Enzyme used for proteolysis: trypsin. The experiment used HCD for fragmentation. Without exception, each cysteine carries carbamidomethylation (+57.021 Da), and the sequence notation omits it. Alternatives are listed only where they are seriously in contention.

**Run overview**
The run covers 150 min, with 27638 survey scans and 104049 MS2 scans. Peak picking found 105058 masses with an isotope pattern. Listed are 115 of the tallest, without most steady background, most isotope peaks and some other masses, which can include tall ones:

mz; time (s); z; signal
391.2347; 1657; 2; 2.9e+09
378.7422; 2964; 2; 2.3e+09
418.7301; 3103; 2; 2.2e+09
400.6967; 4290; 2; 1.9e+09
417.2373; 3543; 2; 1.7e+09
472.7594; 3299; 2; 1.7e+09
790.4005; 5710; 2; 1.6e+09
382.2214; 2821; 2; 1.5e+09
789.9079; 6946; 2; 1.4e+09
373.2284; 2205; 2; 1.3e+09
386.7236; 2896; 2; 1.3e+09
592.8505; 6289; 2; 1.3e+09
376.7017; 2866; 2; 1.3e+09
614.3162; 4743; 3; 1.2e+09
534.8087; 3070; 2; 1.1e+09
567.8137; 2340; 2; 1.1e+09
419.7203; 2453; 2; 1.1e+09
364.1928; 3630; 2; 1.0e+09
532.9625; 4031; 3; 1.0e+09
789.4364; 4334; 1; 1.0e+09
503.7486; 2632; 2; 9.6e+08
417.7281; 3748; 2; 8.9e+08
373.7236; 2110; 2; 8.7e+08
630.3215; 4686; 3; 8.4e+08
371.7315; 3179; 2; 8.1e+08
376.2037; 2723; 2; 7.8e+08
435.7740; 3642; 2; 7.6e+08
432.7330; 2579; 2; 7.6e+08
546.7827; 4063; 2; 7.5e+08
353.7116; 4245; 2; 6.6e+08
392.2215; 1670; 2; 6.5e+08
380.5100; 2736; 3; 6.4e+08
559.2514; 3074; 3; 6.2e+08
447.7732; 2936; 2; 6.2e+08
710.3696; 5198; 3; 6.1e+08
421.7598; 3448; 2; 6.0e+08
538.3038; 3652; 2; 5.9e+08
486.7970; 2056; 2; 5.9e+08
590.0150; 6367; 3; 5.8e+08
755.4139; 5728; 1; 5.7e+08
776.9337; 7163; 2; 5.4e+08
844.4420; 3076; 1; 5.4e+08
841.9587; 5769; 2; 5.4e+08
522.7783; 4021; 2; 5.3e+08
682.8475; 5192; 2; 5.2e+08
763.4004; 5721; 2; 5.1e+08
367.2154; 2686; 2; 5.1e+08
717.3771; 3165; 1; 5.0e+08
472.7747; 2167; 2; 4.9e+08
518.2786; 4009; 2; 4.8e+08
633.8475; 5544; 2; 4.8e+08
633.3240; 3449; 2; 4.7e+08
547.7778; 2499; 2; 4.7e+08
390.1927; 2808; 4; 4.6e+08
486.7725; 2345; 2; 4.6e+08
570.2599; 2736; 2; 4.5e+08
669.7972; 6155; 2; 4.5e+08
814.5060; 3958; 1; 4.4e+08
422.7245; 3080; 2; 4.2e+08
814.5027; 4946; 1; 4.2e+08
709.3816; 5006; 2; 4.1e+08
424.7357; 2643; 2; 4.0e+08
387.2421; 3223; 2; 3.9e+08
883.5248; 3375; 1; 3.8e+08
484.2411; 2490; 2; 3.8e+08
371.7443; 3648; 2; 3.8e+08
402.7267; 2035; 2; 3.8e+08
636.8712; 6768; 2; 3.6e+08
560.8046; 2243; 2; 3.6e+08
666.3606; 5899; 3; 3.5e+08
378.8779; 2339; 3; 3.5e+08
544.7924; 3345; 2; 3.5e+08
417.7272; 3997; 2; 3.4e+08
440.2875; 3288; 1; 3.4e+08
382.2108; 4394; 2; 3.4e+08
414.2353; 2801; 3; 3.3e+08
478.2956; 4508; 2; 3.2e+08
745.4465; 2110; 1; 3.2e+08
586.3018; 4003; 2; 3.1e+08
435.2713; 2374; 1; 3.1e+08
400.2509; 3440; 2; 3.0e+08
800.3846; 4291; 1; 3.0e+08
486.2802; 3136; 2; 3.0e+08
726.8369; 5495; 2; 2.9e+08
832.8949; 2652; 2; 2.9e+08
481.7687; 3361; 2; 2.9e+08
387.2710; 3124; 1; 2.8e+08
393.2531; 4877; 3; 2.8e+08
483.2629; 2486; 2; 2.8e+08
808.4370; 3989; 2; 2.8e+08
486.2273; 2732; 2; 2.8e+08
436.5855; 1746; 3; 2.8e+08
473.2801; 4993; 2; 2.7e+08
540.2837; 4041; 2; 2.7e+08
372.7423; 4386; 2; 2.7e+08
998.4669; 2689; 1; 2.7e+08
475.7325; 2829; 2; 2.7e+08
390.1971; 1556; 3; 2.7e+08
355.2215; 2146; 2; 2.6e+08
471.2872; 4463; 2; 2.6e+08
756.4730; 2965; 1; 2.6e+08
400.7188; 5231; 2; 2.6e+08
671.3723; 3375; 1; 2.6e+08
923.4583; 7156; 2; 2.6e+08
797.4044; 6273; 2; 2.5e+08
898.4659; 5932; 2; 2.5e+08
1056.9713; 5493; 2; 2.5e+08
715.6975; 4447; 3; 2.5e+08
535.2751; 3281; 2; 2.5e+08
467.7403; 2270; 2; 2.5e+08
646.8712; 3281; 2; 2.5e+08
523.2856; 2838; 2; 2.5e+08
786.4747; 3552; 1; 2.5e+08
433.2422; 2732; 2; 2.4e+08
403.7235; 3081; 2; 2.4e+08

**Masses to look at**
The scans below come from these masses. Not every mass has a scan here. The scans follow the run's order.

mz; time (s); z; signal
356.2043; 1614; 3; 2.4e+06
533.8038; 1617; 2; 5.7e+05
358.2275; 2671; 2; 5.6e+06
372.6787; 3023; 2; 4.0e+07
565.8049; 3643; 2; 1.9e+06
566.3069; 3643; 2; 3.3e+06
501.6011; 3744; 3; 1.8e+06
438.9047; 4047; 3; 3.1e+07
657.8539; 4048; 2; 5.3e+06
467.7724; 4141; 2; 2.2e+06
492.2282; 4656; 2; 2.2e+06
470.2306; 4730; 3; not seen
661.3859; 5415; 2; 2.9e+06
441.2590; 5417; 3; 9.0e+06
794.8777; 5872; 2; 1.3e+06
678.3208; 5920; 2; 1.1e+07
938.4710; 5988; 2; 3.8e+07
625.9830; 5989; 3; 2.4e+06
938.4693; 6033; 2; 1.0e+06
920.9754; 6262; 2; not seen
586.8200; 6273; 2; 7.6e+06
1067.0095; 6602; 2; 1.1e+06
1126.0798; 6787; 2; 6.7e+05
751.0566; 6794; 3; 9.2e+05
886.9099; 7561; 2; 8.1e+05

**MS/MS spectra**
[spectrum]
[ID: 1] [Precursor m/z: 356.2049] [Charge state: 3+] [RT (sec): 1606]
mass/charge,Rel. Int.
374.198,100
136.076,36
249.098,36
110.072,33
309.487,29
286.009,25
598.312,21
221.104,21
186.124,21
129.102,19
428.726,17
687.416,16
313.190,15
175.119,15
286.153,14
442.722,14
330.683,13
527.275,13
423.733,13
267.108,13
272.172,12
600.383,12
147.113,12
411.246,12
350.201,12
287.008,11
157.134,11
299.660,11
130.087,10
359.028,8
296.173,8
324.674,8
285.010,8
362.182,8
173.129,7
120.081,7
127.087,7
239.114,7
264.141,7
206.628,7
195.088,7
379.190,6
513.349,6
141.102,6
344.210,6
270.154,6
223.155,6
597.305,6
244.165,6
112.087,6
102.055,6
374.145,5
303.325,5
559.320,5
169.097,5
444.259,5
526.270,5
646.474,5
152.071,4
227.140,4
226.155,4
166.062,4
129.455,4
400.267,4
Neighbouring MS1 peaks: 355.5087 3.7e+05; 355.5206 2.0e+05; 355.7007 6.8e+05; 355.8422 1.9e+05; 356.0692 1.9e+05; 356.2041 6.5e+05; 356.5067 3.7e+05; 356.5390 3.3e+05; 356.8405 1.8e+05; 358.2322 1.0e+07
Leading candidate: EHISSLRPK - 99%
Peak labels:
| m/z | ion |
|---|---|
| 147.113 | y1 |
| 244.165 | y2 |
| 400.267 | y3 |
| 513.349 | y4 |
| 600.383 | y5 |
| 687.416 | y6 |
| 344.210 | y6++ |
| 313.190 | y8+++ |
| 267.108 | b2 |
| 129.102 | y1-H2O |
| 130.087 | y1-NH3 |
| 226.155 | y2-H2O |
| 227.140 | y2-NH3 |
| 249.098 | b2-H2O |
| 362.182 | b3-H2O |
| 102.055 | a1 |
| 239.114 | a2 |
| 350.201 | precursor-H2O+++ |
| 444.259 | int SSLR |
| 110.072 | Imm-H |
| 112.087 | Imm-R-NH3 |

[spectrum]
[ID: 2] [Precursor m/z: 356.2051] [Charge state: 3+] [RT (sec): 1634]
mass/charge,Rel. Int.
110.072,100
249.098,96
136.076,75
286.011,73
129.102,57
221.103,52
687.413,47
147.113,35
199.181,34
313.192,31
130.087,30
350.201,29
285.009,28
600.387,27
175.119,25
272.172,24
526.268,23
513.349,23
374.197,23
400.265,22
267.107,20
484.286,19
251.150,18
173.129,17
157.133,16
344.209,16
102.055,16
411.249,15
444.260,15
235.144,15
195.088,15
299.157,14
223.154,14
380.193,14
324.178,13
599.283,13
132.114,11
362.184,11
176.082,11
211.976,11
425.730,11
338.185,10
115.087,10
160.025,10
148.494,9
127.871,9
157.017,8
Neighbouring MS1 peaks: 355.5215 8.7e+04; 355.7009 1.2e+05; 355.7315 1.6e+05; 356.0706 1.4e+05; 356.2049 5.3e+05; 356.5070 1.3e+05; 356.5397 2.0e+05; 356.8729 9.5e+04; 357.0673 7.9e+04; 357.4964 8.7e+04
The same precursor as scan 1 and at about the same time. Recurring here: scan 1's b2, y1, y3, y4, y5, y6, y6++ and y8+++.
Leading candidate: EHISSLRPK - 99%
Peak labels:
| m/z | ion |
|---|---|
| 147.113 | y1 |
| 400.265 | y3 |
| 513.349 | y4 |
| 600.387 | y5 |
| 687.413 | y6 |
| 344.209 | y6++ |
| 313.192 | y8+++ |
| 267.107 | b2 |
| 380.193 | b3 |
| 129.102 | y1-H2O |
| 130.087 | y1-NH3 |
| 249.098 | b2-H2O |
| 362.184 | b3-H2O |
| 102.055 | a1 |
| 350.201 | precursor-H2O+++ |
| 110.072 | Imm-H |

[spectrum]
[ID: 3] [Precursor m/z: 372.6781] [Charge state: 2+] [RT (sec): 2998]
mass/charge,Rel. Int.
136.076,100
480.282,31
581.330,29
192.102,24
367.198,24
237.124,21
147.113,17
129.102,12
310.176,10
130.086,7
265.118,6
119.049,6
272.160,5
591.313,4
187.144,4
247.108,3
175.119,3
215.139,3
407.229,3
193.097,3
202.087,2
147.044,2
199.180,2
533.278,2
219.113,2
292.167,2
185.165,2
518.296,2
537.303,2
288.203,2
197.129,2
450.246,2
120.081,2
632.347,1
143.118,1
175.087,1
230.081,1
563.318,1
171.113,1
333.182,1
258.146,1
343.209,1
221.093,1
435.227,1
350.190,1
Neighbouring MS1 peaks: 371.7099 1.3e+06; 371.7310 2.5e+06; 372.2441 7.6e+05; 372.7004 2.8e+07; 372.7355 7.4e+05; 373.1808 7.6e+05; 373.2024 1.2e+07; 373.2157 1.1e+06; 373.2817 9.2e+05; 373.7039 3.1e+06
Leading candidate: no confident match

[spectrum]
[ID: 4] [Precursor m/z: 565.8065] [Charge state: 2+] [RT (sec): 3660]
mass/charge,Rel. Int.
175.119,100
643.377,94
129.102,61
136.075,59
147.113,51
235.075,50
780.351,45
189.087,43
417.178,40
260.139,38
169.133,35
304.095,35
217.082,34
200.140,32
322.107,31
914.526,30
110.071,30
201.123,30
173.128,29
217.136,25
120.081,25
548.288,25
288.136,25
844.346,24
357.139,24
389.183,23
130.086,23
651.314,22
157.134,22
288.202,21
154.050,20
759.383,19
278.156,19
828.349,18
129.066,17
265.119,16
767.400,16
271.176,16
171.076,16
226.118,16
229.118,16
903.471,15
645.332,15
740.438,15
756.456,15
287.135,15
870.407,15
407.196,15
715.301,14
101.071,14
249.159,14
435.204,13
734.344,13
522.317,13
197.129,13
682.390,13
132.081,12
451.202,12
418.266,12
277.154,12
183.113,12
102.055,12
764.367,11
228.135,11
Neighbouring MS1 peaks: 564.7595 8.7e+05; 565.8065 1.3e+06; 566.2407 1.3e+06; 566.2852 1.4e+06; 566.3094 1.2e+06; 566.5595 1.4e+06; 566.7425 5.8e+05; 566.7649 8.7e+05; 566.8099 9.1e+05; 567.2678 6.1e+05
Leading candidate: SEGTIPQLTGK - 99%
Peak labels:
| m/z | ion |
|---|---|
| 147.113 | y1 |
| 418.266 | y4 |
| 643.377 | y6 |
| 756.456 | y7 |
| 914.526 | y9 |
| 217.082 | b2 |
| 129.102 | y1-H2O |
| 130.086 | y1-NH3 |
| 357.139 | b4-H2O |
| 189.087 | a2 |
| 101.071 | Imm-Q |
| 102.055 | Imm-E |

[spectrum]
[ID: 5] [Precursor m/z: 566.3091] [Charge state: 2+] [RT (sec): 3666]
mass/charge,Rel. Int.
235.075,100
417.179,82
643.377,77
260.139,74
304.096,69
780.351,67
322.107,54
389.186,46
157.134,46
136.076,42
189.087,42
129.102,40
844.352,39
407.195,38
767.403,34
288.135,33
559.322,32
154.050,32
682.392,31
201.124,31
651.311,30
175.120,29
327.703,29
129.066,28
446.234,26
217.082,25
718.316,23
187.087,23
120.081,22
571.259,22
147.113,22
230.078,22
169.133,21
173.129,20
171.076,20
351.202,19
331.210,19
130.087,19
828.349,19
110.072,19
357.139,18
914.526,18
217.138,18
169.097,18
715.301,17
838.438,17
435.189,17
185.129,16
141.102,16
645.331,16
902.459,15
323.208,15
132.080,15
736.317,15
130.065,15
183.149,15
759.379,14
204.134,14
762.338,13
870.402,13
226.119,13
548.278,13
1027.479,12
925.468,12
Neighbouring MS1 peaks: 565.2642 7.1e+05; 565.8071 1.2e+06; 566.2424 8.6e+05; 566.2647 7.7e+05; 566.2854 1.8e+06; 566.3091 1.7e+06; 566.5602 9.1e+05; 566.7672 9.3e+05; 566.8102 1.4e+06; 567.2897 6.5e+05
Leading candidate: SEGTIPQLTGK at M+1 - 70%
Peak labels:
| m/z | ion |
|---|---|
| 147.113 | y1 |
| 204.134 | y2 |
| 643.377 | y6 |
| 914.526 | y9 |
| 217.082 | b2 |
| 129.102 | y1-H2O |
| 130.087 | y1-NH3 |
| 357.139 | b4-H2O |
| 189.087 | a2 |

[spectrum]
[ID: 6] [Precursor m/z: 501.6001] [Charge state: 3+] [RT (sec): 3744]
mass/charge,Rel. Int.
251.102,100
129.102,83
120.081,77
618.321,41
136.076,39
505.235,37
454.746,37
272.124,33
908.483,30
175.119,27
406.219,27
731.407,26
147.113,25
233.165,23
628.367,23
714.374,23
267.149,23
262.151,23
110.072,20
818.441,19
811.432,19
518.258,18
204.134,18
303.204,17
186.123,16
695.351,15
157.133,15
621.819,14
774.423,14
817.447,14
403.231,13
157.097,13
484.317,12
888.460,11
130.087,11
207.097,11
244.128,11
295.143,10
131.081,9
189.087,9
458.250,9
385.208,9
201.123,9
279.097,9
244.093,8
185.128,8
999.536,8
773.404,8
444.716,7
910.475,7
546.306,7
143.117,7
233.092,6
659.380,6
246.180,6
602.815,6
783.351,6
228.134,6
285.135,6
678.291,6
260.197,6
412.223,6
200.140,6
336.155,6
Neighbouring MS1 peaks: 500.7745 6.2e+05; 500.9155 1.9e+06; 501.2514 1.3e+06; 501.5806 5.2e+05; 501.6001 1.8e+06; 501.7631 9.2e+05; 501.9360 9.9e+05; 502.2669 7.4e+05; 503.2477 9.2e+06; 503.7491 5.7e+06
Leading candidate: LFNENEKPIDVGK - 98%
Peak labels:
| m/z | ion |
|---|---|
| 147.113 | y1 |
| 204.134 | y2 |
| 303.204 | y3 |
| 628.367 | y6 |
| 999.536 | y9 |
| 621.819 | y11++ |
| 695.351 | y12++ |
| 129.102 | y1-H2O |
| 130.087 | y1-NH3 |
| 186.123 | y2-H2O |
| 233.165 | a2 |
| 120.081 | Imm-F |

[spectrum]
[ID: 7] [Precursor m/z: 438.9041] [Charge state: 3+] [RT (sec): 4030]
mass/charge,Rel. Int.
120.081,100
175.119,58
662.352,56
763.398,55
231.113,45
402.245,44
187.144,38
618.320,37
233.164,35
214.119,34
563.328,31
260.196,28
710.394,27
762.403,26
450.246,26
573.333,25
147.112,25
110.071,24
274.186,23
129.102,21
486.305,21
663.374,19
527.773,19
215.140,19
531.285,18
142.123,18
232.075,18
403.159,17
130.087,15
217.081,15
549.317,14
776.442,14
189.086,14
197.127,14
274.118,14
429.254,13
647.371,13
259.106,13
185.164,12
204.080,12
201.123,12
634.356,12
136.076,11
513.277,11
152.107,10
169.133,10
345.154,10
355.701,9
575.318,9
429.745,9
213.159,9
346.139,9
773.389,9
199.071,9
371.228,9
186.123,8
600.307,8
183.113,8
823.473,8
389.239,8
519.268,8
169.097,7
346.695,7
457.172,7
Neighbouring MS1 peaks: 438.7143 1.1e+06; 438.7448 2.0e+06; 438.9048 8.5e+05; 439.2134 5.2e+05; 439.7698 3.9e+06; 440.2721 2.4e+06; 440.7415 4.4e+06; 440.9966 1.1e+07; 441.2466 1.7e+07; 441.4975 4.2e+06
Leading candidate: FICAIHSPTLR - 99%
Peak labels:
| m/z | ion |
|---|---|
| 175.119 | y1 |
| 486.305 | y4 |
| 573.333 | y5 |
| 710.394 | y6 |
| 355.701 | y6++ |
| 823.473 | y7 |
| 527.773 | y9++ |
| 186.123 | y3-H2O++ |
| 346.695 | y6-H2O++ |
| 519.268 | y9-NH3++ |
| 575.318 | y10-H2O++ |
| 233.164 | a2 |
| 110.071 | Imm-H |
| 120.081 | Imm-F |

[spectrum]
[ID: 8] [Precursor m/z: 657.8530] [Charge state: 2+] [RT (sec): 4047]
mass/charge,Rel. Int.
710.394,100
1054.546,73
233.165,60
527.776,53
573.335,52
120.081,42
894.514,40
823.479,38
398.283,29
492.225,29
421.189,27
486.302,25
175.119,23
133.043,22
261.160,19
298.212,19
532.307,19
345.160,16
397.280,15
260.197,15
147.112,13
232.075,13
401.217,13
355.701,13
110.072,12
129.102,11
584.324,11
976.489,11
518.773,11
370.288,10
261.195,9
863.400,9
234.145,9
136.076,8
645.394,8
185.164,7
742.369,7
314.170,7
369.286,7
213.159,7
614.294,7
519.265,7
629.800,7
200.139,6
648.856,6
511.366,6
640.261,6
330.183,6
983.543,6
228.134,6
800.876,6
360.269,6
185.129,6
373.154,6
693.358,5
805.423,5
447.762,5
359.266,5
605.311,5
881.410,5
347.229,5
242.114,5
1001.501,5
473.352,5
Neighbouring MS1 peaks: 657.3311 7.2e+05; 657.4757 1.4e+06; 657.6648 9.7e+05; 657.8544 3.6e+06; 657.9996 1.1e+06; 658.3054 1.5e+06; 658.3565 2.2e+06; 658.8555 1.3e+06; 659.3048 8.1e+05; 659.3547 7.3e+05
Same neutral mass as scan 7, at another charge and at about the same time. Recurring here: scan 7's y1, y4, y5, y6, y6++, y7 and y9++.
Leading candidate: FICAIHSPTLR - 99%
Peak labels:
| m/z | ion |
|---|---|
| 175.119 | y1 |
| 486.302 | y4 |
| 573.335 | y5 |
| 710.394 | y6 |
| 355.701 | y6++ |
| 823.479 | y7 |
| 894.514 | y8 |
| 447.762 | y8++ |
| 1054.546 | y9 |
| 527.776 | y9++ |
| 584.324 | y10++ |
| 261.160 | b2 |
| 421.189 | b3 |
| 492.225 | b4 |
| 605.311 | b5 |
| 742.369 | b6 |
| 518.773 | y9-H2O++ |
| 519.265 | y9-NH3++ |
| 233.165 | a2 |
| 185.129 | int AI |
| 232.075 | int CA |
| 345.160 | int ICA |
| 110.072 | Imm-H |
| 120.081 | Imm-F |
| 133.043 | Imm-C(cam) |

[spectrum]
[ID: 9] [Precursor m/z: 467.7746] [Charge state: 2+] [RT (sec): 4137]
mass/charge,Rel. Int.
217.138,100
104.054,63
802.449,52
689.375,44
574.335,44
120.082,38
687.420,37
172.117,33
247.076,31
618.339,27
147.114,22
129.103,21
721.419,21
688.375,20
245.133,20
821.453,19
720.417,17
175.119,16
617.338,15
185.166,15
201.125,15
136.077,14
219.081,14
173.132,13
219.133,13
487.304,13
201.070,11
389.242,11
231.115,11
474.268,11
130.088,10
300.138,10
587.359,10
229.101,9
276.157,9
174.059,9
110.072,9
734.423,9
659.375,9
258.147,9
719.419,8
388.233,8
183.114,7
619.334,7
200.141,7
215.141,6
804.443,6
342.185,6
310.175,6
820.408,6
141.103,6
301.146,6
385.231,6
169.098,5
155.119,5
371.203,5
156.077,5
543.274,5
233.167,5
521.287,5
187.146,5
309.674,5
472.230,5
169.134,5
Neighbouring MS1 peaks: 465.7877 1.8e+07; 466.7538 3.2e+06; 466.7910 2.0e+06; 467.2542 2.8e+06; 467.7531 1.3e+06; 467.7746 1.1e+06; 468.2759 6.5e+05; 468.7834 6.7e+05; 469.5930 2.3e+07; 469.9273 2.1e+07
Leading candidate: LSFINNVK - 99%
Peak labels:
| m/z | ion |
|---|---|
| 147.114 | y1 |
| 474.268 | y4 |
| 587.359 | y5 |
| 734.423 | y6 |
| 821.453 | y7 |
| 201.125 | b2 |
| 689.375 | b6 |
| 129.103 | y1-H2O |
| 130.088 | y1-NH3 |
| 804.443 | y7-NH3 |
| 183.114 | b2-H2O |
| 173.132 | a2 |
| 120.082 | Imm-F |

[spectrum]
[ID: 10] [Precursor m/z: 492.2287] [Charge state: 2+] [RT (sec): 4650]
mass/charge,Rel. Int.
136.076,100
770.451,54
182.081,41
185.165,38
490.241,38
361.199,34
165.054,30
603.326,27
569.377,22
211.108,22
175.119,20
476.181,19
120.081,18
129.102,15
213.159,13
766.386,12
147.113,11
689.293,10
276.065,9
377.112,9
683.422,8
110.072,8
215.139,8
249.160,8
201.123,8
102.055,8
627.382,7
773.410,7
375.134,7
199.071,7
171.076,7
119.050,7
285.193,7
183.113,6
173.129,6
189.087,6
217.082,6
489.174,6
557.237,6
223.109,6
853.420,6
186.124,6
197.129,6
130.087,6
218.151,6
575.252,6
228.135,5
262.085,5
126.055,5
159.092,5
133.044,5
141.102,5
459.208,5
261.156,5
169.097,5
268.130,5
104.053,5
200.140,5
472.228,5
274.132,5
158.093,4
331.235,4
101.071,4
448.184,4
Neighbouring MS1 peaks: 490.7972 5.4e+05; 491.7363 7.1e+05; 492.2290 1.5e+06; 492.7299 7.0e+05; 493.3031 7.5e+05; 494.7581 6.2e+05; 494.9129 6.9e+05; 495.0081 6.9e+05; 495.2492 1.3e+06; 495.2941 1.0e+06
Leading candidate: VTCDVNIY - 80%
Peak labels:
| m/z | ion |
|---|---|
| 182.081 | y1 |
| 201.123 | b2 |
| 476.181 | b4 |
| 575.252 | b5 |
| 689.293 | b6 |
| 183.113 | b2-H2O |
| 557.237 | b5-H2O |
| 173.129 | a2 |
| 448.184 | a4 |
| 375.134 | int CDV |
| 377.112 | int TCD |
| 489.174 | int CDVN |
| 133.044 | Imm-C(cam) |
| 136.076 | Imm-Y |

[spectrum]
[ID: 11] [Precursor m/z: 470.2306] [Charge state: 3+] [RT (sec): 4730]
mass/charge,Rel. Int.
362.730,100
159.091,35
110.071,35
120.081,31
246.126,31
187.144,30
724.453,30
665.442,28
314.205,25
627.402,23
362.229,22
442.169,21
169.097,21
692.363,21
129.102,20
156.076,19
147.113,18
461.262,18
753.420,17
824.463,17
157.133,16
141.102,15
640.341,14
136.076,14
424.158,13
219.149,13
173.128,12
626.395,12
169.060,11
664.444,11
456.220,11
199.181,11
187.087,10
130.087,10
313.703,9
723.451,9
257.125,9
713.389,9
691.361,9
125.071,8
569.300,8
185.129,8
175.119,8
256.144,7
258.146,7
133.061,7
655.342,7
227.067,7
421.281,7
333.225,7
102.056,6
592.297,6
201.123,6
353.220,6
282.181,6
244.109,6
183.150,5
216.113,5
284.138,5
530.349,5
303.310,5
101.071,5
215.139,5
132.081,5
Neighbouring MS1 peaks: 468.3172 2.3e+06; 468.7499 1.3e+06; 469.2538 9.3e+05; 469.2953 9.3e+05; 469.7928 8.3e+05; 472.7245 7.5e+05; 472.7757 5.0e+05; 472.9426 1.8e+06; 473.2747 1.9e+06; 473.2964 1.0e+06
Leading candidate: EDGWPALAIHGDK - 99%
Peak labels:
| m/z | ion |
|---|---|
| 147.113 | y1 |
| 456.220 | y4 |
| 569.300 | y5 |
| 640.341 | y6 |
| 753.420 | y7 |
| 824.463 | y8 |
| 461.262 | y9++ |
| 129.102 | y1-H2O |
| 130.087 | y1-NH3 |
| 227.067 | b2-H2O |
| 102.056 | a1 |
| 282.181 | int PAL |
| 353.220 | int PALA |
| 110.071 | Imm-H |
| 159.091 | Imm-W |

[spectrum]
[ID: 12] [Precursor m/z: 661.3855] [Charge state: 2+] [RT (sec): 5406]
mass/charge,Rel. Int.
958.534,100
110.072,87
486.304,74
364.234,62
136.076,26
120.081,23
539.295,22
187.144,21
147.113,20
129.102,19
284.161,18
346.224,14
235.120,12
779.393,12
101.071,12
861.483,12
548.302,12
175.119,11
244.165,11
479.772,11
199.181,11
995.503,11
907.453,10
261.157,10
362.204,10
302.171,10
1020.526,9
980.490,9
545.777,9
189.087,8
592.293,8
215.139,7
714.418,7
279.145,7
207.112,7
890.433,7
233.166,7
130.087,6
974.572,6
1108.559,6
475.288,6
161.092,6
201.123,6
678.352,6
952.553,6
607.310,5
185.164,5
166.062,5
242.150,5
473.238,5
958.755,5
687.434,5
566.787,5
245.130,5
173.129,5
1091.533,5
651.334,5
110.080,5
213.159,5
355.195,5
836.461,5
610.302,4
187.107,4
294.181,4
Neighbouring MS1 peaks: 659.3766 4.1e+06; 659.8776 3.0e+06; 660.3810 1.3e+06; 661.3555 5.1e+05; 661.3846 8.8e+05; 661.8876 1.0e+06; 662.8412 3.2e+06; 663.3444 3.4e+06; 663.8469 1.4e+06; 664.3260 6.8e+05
Leading candidate: LIHPFIDPLTR - 99%
Peak labels:
| m/z | ion |
|---|---|
| 175.119 | y1 |
| 486.304 | y4 |
| 714.418 | y6 |
| 861.483 | y7 |
| 958.534 | y8 |
| 479.772 | y8++ |
| 548.302 | y9++ |
| 364.234 | b3 |
| 836.461 | b7 |
| 539.295 | y9-H2O++ |
| 346.224 | b3-H2O |
| 199.181 | a2 |
| 187.144 | int LT-CO |
| 215.139 | int LT |
| 235.120 | int HP |
| 245.130 | int PF |
| 473.238 | int PFID |
| 110.072 | Imm-H |
| 120.081 | Imm-F |

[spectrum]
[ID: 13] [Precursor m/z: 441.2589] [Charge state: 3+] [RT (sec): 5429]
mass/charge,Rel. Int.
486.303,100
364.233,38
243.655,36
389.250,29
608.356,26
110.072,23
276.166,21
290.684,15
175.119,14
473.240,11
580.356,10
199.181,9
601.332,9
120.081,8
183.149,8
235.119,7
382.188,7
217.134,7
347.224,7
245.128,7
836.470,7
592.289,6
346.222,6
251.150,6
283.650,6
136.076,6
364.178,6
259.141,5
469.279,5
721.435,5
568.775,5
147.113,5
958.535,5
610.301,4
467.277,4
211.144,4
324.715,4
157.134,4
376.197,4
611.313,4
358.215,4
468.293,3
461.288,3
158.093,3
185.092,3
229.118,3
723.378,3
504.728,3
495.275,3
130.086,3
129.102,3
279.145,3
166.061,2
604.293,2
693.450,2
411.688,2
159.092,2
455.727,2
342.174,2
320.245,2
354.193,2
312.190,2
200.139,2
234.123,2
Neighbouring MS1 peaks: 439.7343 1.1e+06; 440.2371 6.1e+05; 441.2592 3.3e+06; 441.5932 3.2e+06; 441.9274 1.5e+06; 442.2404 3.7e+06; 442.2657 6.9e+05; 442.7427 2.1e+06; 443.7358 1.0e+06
The same neutral mass as scan 12, at another charge and at about the same time. The peaks in common include scan 12's b3, b7, y1, y4 and y8.
Leading candidate: LIHPFIDPLTR - 99%
Peak labels:
| m/z | ion |
|---|---|
| 175.119 | y1 |
| 276.166 | y2 |
| 389.250 | y3 |
| 486.303 | y4 |
| 243.655 | y4++ |
| 601.332 | y5 |
| 958.535 | y8 |
| 364.233 | b3 |
| 461.288 | b4 |
| 608.356 | b5 |
| 721.435 | b6 |
| 836.470 | b7 |
| 158.093 | y1-NH3 |
| 259.141 | y2-NH3 |
| 468.293 | y4-H2O |
| 469.279 | y4-NH3 |
| 346.222 | b3-H2O |
| 199.181 | a2 |
| 693.450 | a6 |
| 183.149 | int PL-CO |
| 211.144 | int PL |
| 217.134 | int PF-CO |
| 229.118 | int ID |
| 235.119 | int HP |
| 245.128 | int PF |
| 251.150 | int IH |
| 312.190 | int PLT |
| 358.215 | int PFI |
| 382.188 | int HPF |
| 473.240 | int PFID |
| 495.275 | int IHPF |
| 110.072 | Imm-H |
| 120.081 | Imm-F |

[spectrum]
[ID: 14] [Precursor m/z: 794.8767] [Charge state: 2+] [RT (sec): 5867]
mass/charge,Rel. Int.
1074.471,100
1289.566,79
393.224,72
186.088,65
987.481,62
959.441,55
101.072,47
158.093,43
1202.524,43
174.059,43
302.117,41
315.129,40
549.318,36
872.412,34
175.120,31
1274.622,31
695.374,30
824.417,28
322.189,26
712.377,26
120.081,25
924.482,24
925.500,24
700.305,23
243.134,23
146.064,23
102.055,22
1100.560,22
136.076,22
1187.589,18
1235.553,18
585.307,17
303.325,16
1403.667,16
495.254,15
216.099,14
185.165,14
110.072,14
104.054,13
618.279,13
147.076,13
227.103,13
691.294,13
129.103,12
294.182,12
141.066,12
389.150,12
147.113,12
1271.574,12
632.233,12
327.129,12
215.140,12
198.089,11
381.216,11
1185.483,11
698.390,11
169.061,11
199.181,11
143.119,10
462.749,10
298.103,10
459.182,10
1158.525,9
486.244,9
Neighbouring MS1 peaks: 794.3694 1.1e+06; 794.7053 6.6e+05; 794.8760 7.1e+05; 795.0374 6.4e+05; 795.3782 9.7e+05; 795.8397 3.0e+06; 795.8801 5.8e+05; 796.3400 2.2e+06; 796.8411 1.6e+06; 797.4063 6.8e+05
Leading candidate: NAESSLYESLNSFK - 99%
Peak labels:
| m/z | ion |
|---|---|
| 147.113 | y1 |
| 294.182 | y2 |
| 381.216 | y3 |
| 495.254 | y4 |
| 695.374 | y6 |
| 824.417 | y7 |
| 987.481 | y8 |
| 1100.560 | y9 |
| 1187.589 | y10 |
| 1274.622 | y11 |
| 1403.667 | y12 |
| 186.088 | b2 |
| 315.129 | b3 |
| 129.103 | y1-H2O |
| 169.061 | b2-NH3 |
| 298.103 | b3-NH3 |
| 158.093 | a2 |
| 102.055 | Imm-E |
| 120.081 | Imm-F |
| 136.076 | Imm-Y |

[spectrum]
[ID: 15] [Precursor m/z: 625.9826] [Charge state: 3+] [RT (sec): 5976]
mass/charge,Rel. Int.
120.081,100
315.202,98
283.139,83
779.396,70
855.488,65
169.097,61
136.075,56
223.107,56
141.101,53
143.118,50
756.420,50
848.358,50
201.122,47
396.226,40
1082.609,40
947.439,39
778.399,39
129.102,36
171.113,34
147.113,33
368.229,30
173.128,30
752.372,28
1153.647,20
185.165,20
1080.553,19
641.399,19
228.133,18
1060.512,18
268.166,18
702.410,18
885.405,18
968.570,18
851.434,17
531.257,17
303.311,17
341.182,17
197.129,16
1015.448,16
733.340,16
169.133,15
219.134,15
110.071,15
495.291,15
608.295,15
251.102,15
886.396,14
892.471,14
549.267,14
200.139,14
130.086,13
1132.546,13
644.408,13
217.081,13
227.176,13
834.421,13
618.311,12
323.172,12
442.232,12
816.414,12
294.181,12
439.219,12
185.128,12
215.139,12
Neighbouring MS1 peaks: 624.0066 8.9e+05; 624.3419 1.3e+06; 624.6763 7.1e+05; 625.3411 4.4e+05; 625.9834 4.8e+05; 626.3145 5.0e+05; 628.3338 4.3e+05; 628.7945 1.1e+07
Leading candidate: SYGAGLPVAIVDDQDEVK - 90%
Peak labels:
| m/z | ion |
|---|---|
| 147.113 | y1 |
| 618.311 | y5 |
| 733.340 | y6 |
| 848.358 | y7 |
| 947.439 | y8 |
| 1060.512 | y9 |
| 251.102 | b2 |
| 549.267 | b6 |
| 816.414 | b9 |
| 129.102 | y1-H2O |
| 130.086 | y1-NH3 |
| 531.257 | b6-H2O |
| 223.107 | a2 |
| 136.075 | Imm-Y |

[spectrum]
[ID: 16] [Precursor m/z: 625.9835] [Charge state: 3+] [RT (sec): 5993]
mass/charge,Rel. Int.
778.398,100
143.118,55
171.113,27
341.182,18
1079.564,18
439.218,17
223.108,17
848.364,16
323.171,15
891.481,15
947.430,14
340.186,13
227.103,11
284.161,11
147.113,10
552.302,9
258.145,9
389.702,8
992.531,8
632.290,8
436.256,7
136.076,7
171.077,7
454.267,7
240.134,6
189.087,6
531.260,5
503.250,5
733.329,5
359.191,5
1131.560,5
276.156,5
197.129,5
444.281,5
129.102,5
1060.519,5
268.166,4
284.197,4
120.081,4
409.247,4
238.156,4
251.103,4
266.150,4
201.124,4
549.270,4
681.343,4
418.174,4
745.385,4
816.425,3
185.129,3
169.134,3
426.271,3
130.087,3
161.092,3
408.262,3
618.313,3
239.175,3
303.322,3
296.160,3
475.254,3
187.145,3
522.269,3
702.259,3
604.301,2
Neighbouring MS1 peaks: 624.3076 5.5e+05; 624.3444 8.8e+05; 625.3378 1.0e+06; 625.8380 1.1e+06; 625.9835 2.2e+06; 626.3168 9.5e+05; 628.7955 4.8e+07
Same precursor as scan 15 and at about the same time. Shared peaks include scan 15's b6, b9, y1, y5, y6, y7, y8 and y9.
Leading candidate: SYGAGLPVAIVDDQDEVK - 95%
Peak labels:
| m/z | ion |
|---|---|
| 147.113 | y1 |
| 618.313 | y5 |
| 733.329 | y6 |
| 848.364 | y7 |
| 947.430 | y8 |
| 1060.519 | y9 |
| 1131.560 | y10 |
| 251.103 | b2 |
| 549.270 | b6 |
| 745.385 | b8 |
| 816.425 | b9 |
| 129.102 | y1-H2O |
| 130.087 | y1-NH3 |
| 418.174 | b5-H2O |
| 531.260 | b6-H2O |
| 223.108 | a2 |
| 136.076 | Imm-Y |

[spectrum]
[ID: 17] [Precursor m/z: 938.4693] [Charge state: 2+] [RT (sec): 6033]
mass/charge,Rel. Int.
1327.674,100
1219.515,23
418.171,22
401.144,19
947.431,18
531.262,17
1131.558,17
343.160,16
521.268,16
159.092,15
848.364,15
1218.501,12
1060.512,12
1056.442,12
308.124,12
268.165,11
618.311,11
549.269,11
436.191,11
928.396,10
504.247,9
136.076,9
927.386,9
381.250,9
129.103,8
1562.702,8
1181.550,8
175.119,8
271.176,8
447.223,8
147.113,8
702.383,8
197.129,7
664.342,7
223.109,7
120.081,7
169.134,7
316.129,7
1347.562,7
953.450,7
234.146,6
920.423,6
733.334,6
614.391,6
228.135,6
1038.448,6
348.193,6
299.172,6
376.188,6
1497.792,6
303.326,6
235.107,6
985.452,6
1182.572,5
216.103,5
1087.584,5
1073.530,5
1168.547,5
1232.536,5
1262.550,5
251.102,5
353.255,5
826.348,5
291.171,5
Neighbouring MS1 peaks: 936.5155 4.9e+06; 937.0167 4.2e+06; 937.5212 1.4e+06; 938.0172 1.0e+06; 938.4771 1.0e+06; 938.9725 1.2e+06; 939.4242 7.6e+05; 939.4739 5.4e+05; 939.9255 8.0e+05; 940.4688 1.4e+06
Same neutral mass as scan 15, at another charge. Recurring here: that scan's b2, b6, y1, y5, y6, y7, y8 and y9.
Leading candidate: SYGAGLPVAIVDDQDEVK - 99%
Peak labels:
| m/z | ion |
|---|---|
| 147.113 | y1 |
| 618.311 | y5 |
| 733.334 | y6 |
| 848.364 | y7 |
| 947.431 | y8 |
| 1060.512 | y9 |
| 1131.558 | y10 |
| 1327.674 | y12 |
| 664.342 | y12++ |
| 1497.792 | y14 |
| 251.102 | b2 |
| 308.124 | b3 |
| 549.269 | b6 |
| 129.103 | y1-H2O |
| 418.171 | b5-H2O |
| 531.262 | b6-H2O |
| 223.109 | a2 |
| 169.134 | int PV-CO |
| 197.129 | int PV |
| 268.165 | int GLP |
| 299.172 | int GAGL |
| 381.250 | int LPVA |
| 136.076 | Imm-Y |

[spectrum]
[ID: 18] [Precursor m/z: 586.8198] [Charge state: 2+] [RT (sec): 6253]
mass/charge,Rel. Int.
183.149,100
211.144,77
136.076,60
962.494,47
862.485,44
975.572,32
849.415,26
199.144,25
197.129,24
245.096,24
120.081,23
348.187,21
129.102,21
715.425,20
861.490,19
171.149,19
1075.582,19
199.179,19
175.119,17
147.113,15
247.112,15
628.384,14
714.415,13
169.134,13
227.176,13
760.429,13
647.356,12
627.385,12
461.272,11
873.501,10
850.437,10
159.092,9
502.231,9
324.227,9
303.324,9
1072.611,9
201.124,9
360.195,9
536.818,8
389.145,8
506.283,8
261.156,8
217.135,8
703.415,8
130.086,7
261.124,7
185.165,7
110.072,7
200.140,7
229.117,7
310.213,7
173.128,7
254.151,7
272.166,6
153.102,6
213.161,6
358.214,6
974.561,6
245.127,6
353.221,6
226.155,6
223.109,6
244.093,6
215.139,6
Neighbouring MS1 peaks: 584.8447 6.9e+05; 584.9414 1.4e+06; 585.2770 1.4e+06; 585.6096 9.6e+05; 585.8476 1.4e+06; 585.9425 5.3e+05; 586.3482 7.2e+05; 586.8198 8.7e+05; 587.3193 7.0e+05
Leading candidate: PLLSDWLSNK - 99%
Peak labels:
| m/z | ion |
|---|---|
| 147.113 | y1 |
| 261.156 | y2 |
| 348.187 | y3 |
| 461.272 | y4 |
| 647.356 | y5 |
| 849.415 | y7 |
| 962.494 | y8 |
| 1075.582 | y9 |
| 211.144 | b2 |
| 324.227 | b3 |
| 129.102 | y1-H2O |
| 130.086 | y1-NH3 |
| 183.149 | a2 |
| 389.145 | int SDW |
| 502.231 | int LSDW |
| 159.092 | Imm-W |

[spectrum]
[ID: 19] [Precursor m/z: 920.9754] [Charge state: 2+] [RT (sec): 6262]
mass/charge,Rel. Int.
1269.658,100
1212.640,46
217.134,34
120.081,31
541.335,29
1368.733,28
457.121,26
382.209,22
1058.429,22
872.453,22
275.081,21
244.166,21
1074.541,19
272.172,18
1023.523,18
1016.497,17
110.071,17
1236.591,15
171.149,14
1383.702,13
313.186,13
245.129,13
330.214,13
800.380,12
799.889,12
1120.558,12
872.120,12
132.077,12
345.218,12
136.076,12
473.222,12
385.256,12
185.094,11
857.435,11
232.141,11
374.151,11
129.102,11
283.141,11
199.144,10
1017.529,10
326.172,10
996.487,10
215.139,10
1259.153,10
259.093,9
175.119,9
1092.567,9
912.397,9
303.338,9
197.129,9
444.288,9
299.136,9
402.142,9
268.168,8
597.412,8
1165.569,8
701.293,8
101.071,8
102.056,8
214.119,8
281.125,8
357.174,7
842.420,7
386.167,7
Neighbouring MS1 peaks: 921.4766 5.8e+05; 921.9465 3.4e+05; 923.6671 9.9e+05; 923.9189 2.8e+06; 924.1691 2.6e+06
Leading candidate: VVNCVGPVQEWEVLGR - 99%
Peak labels:
| m/z | ion |
|---|---|
| 175.119 | y1 |
| 232.141 | y2 |
| 345.218 | y3 |
| 444.288 | y4 |
| 1016.497 | y8 |
| 1212.640 | y10 |
| 1269.658 | y11 |
| 1368.733 | y12 |
| 199.144 | b2 |
| 313.186 | b3 |
| 473.222 | b4 |
| 171.149 | a2 |
| 357.174 | int VQE |
| 374.151 | int VNC |
| 382.209 | int GPVQ |
| 101.071 | Imm-Q |
| 102.056 | Imm-E |

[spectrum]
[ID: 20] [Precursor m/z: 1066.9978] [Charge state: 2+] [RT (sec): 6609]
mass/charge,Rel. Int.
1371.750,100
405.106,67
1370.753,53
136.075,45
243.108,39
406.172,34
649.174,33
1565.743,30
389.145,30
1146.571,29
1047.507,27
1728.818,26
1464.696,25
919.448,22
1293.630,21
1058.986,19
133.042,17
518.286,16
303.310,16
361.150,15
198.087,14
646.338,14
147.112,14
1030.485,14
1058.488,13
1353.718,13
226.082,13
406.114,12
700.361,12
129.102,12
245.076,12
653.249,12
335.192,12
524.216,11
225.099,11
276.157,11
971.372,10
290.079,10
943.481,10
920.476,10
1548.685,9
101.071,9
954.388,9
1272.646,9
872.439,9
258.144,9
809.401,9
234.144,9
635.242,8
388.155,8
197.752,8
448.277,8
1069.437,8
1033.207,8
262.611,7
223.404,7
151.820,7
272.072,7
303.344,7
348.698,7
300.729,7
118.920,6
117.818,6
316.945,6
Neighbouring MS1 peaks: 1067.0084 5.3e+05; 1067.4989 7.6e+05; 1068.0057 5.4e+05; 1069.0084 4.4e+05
Leading candidate: DECEDIPINN[+0.9840]EELLLTSK - 45%; DECEDIPIN[+0.9840]NEELLLTSK - 35%; DECEDIPINNEELLLTSK at M+1 - 5%
Peak labels, taking the likeliest candidate:
| m/z | ion |
|---|---|
| 147.112 | y1 |
| 234.144 | y2 |
| 335.192 | y3 |
| 448.277 | y4 |
| 1371.750 | y12 |
| 245.076 | b2 |
| 405.106 | b3 |
| 649.174 | b5 |
| 129.102 | y1-H2O |
| 1353.718 | y12-H2O |
| 954.388 | b8-H2O |
| 1058.488 | precursor-NH3++ |
| 133.042 | Imm-C(cam) |
| 1058.986 | precursor-NH3++ iso1 |

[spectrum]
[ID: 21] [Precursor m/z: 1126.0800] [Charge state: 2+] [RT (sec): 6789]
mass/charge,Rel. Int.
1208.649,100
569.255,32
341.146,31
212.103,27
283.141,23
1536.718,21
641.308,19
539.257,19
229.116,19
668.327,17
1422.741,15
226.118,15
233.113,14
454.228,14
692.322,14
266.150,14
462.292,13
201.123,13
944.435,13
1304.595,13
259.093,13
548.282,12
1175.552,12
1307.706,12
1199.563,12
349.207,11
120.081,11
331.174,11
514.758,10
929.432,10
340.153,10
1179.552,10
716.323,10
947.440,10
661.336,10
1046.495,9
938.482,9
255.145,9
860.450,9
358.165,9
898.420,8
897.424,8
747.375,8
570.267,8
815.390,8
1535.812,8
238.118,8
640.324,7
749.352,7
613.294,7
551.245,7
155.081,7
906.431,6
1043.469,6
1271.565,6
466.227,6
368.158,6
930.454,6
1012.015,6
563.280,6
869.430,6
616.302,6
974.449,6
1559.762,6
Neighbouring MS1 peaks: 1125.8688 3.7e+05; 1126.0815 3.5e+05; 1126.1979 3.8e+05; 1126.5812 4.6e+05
Leading candidate: VEFPQDLDVPQYSTAVITTK - 90%
Peak labels:
| m/z | ion |
|---|---|
| 349.207 | y3 |
| 462.292 | y4 |
| 1208.649 | y11 |
| 1307.706 | y12 |
| 1422.741 | y13 |
| 1535.812 | y14 |
| 938.482 | y17++ |
| 1012.015 | y18++ |
| 229.116 | b2 |
| 716.323 | b6 |
| 944.435 | b8 |
| 201.123 | a2 |
| 341.146 | int PQD |
| 454.228 | int PQDL |
| 569.255 | int PQDLD |
| 668.327 | int PQDLDV |
| 120.081 | Imm-F |

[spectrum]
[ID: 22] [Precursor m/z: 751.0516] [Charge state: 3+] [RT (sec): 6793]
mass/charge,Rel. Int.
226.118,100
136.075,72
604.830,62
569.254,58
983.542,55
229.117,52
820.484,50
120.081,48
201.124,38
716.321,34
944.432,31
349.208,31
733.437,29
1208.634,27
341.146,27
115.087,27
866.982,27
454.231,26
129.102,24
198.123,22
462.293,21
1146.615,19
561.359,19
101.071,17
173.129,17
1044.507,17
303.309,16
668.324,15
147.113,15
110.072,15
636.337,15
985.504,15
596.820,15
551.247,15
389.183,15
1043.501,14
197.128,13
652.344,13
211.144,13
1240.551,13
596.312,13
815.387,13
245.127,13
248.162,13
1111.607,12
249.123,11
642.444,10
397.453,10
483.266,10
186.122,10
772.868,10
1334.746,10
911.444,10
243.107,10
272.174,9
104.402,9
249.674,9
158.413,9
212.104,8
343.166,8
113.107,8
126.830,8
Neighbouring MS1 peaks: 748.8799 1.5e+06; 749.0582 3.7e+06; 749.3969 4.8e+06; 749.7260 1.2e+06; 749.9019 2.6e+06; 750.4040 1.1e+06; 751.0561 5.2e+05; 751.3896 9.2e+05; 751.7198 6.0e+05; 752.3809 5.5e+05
The same neutral mass as scan 21, in a different charge state and at about the same time. Recurring here: that scan's b2, b6, b8, y3, y4 and y11.
Leading candidate: VEFPQDLDVPQYSTAVITTK - 99%
Peak labels:
| m/z | ion |
|---|---|
| 147.113 | y1 |
| 248.162 | y2 |
| 349.208 | y3 |
| 462.293 | y4 |
| 561.359 | y5 |
| 733.437 | y7 |
| 820.484 | y8 |
| 983.542 | y9 |
| 1111.607 | y10 |
| 1208.634 | y11 |
| 604.830 | y11++ |
| 229.117 | b2 |
| 716.321 | b6 |
| 944.432 | b8 |
| 1043.501 | b9 |
| 129.102 | y1-H2O |
| 272.174 | y5-H2O++ |
| 483.266 | y9-H2O++ |
| 596.312 | y11-NH3++ |
| 201.124 | a2 |
| 197.128 | int VP |
| 198.123 | int PQ-CO |
| 226.118 | int PQ |
| 245.127 | int FP |
| 341.146 | int PQD |
| 389.183 | int PQY |
| 454.231 | int PQDL |
| 569.254 | int PQDLD |
| 668.324 | int PQDLDV |
| 101.071 | Imm-Q |
| 120.081 | Imm-F |
| 136.075 | Imm-Y |
| 596.820 | y11-NH3++ iso1 |
| 1044.507 | b9 iso1 |

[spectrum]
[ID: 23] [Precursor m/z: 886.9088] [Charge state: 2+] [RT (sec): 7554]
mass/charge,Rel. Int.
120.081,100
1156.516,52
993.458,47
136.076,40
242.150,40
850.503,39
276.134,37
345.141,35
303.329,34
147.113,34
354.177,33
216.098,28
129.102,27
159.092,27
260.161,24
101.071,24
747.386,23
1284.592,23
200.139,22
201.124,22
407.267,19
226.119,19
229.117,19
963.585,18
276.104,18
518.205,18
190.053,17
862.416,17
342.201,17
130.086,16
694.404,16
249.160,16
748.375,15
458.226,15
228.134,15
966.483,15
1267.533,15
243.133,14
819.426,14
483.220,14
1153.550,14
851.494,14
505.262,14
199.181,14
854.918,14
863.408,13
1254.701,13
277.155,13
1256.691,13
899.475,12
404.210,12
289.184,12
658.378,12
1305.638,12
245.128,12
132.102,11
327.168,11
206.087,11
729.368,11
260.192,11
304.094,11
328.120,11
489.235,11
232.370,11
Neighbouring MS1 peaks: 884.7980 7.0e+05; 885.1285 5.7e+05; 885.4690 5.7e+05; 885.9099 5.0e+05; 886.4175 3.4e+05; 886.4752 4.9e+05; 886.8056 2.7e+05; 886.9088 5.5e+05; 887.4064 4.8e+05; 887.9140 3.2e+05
Leading candidate: LDIM[+15.9949]QYMDELTDAAK - 99%
Peak labels:
| m/z | ion |
|---|---|
| 147.113 | y1 |
| 289.184 | y3 |
| 404.210 | y4 |
| 505.262 | y5 |
| 747.386 | y7 |
| 862.416 | y8 |
| 993.458 | y9 |
| 1156.516 | y10 |
| 1284.592 | y11 |
| 229.117 | b2 |
| 342.201 | b3 |
| 489.235 | b4 |
| 129.102 | y1-H2O |
| 130.086 | y1-NH3 |
| 200.139 | y2-H2O |
| 729.368 | y7-H2O |
| 1267.533 | y11-NH3 |
| 201.124 | a2 |
| 101.071 | Imm-Q |
| 136.076 | Imm-Y |

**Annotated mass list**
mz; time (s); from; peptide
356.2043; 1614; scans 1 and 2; EHISSLRPK
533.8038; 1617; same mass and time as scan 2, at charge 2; EHISSLRPK
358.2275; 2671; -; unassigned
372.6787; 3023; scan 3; unassigned
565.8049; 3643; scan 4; SEGTIPQLTGK
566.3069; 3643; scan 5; SEGTIPQLTGK at M+1 (uncertain)
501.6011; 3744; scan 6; LFNENEKPIDVGK
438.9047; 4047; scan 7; FICAIHSPTLR
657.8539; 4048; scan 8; FICAIHSPTLR
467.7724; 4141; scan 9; LSFINNVK
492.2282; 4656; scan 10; VTCDVNIY (uncertain)
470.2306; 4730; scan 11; EDGWPALAIHGDK
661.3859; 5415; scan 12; LIHPFIDPLTR
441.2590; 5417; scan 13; LIHPFIDPLTR
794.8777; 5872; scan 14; NAESSLYESLNSFK
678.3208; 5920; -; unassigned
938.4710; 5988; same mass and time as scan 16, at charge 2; SYGAGLPVAIVDDQDEVK
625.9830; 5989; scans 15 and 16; SYGAGLPVAIVDDQDEVK
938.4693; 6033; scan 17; SYGAGLPVAIVDDQDEVK
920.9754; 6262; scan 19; VVNCVGPVQEWEVLGR
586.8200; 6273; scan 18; PLLSDWLSNK
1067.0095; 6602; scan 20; DECEDIPINN[+0.9840]EELLLTSK (uncertain)
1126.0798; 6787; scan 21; VEFPQDLDVPQYSTAVITTK
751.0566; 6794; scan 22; VEFPQDLDVPQYSTAVITTK
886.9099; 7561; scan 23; LDIM[+15.9949]QYMDELTDAAK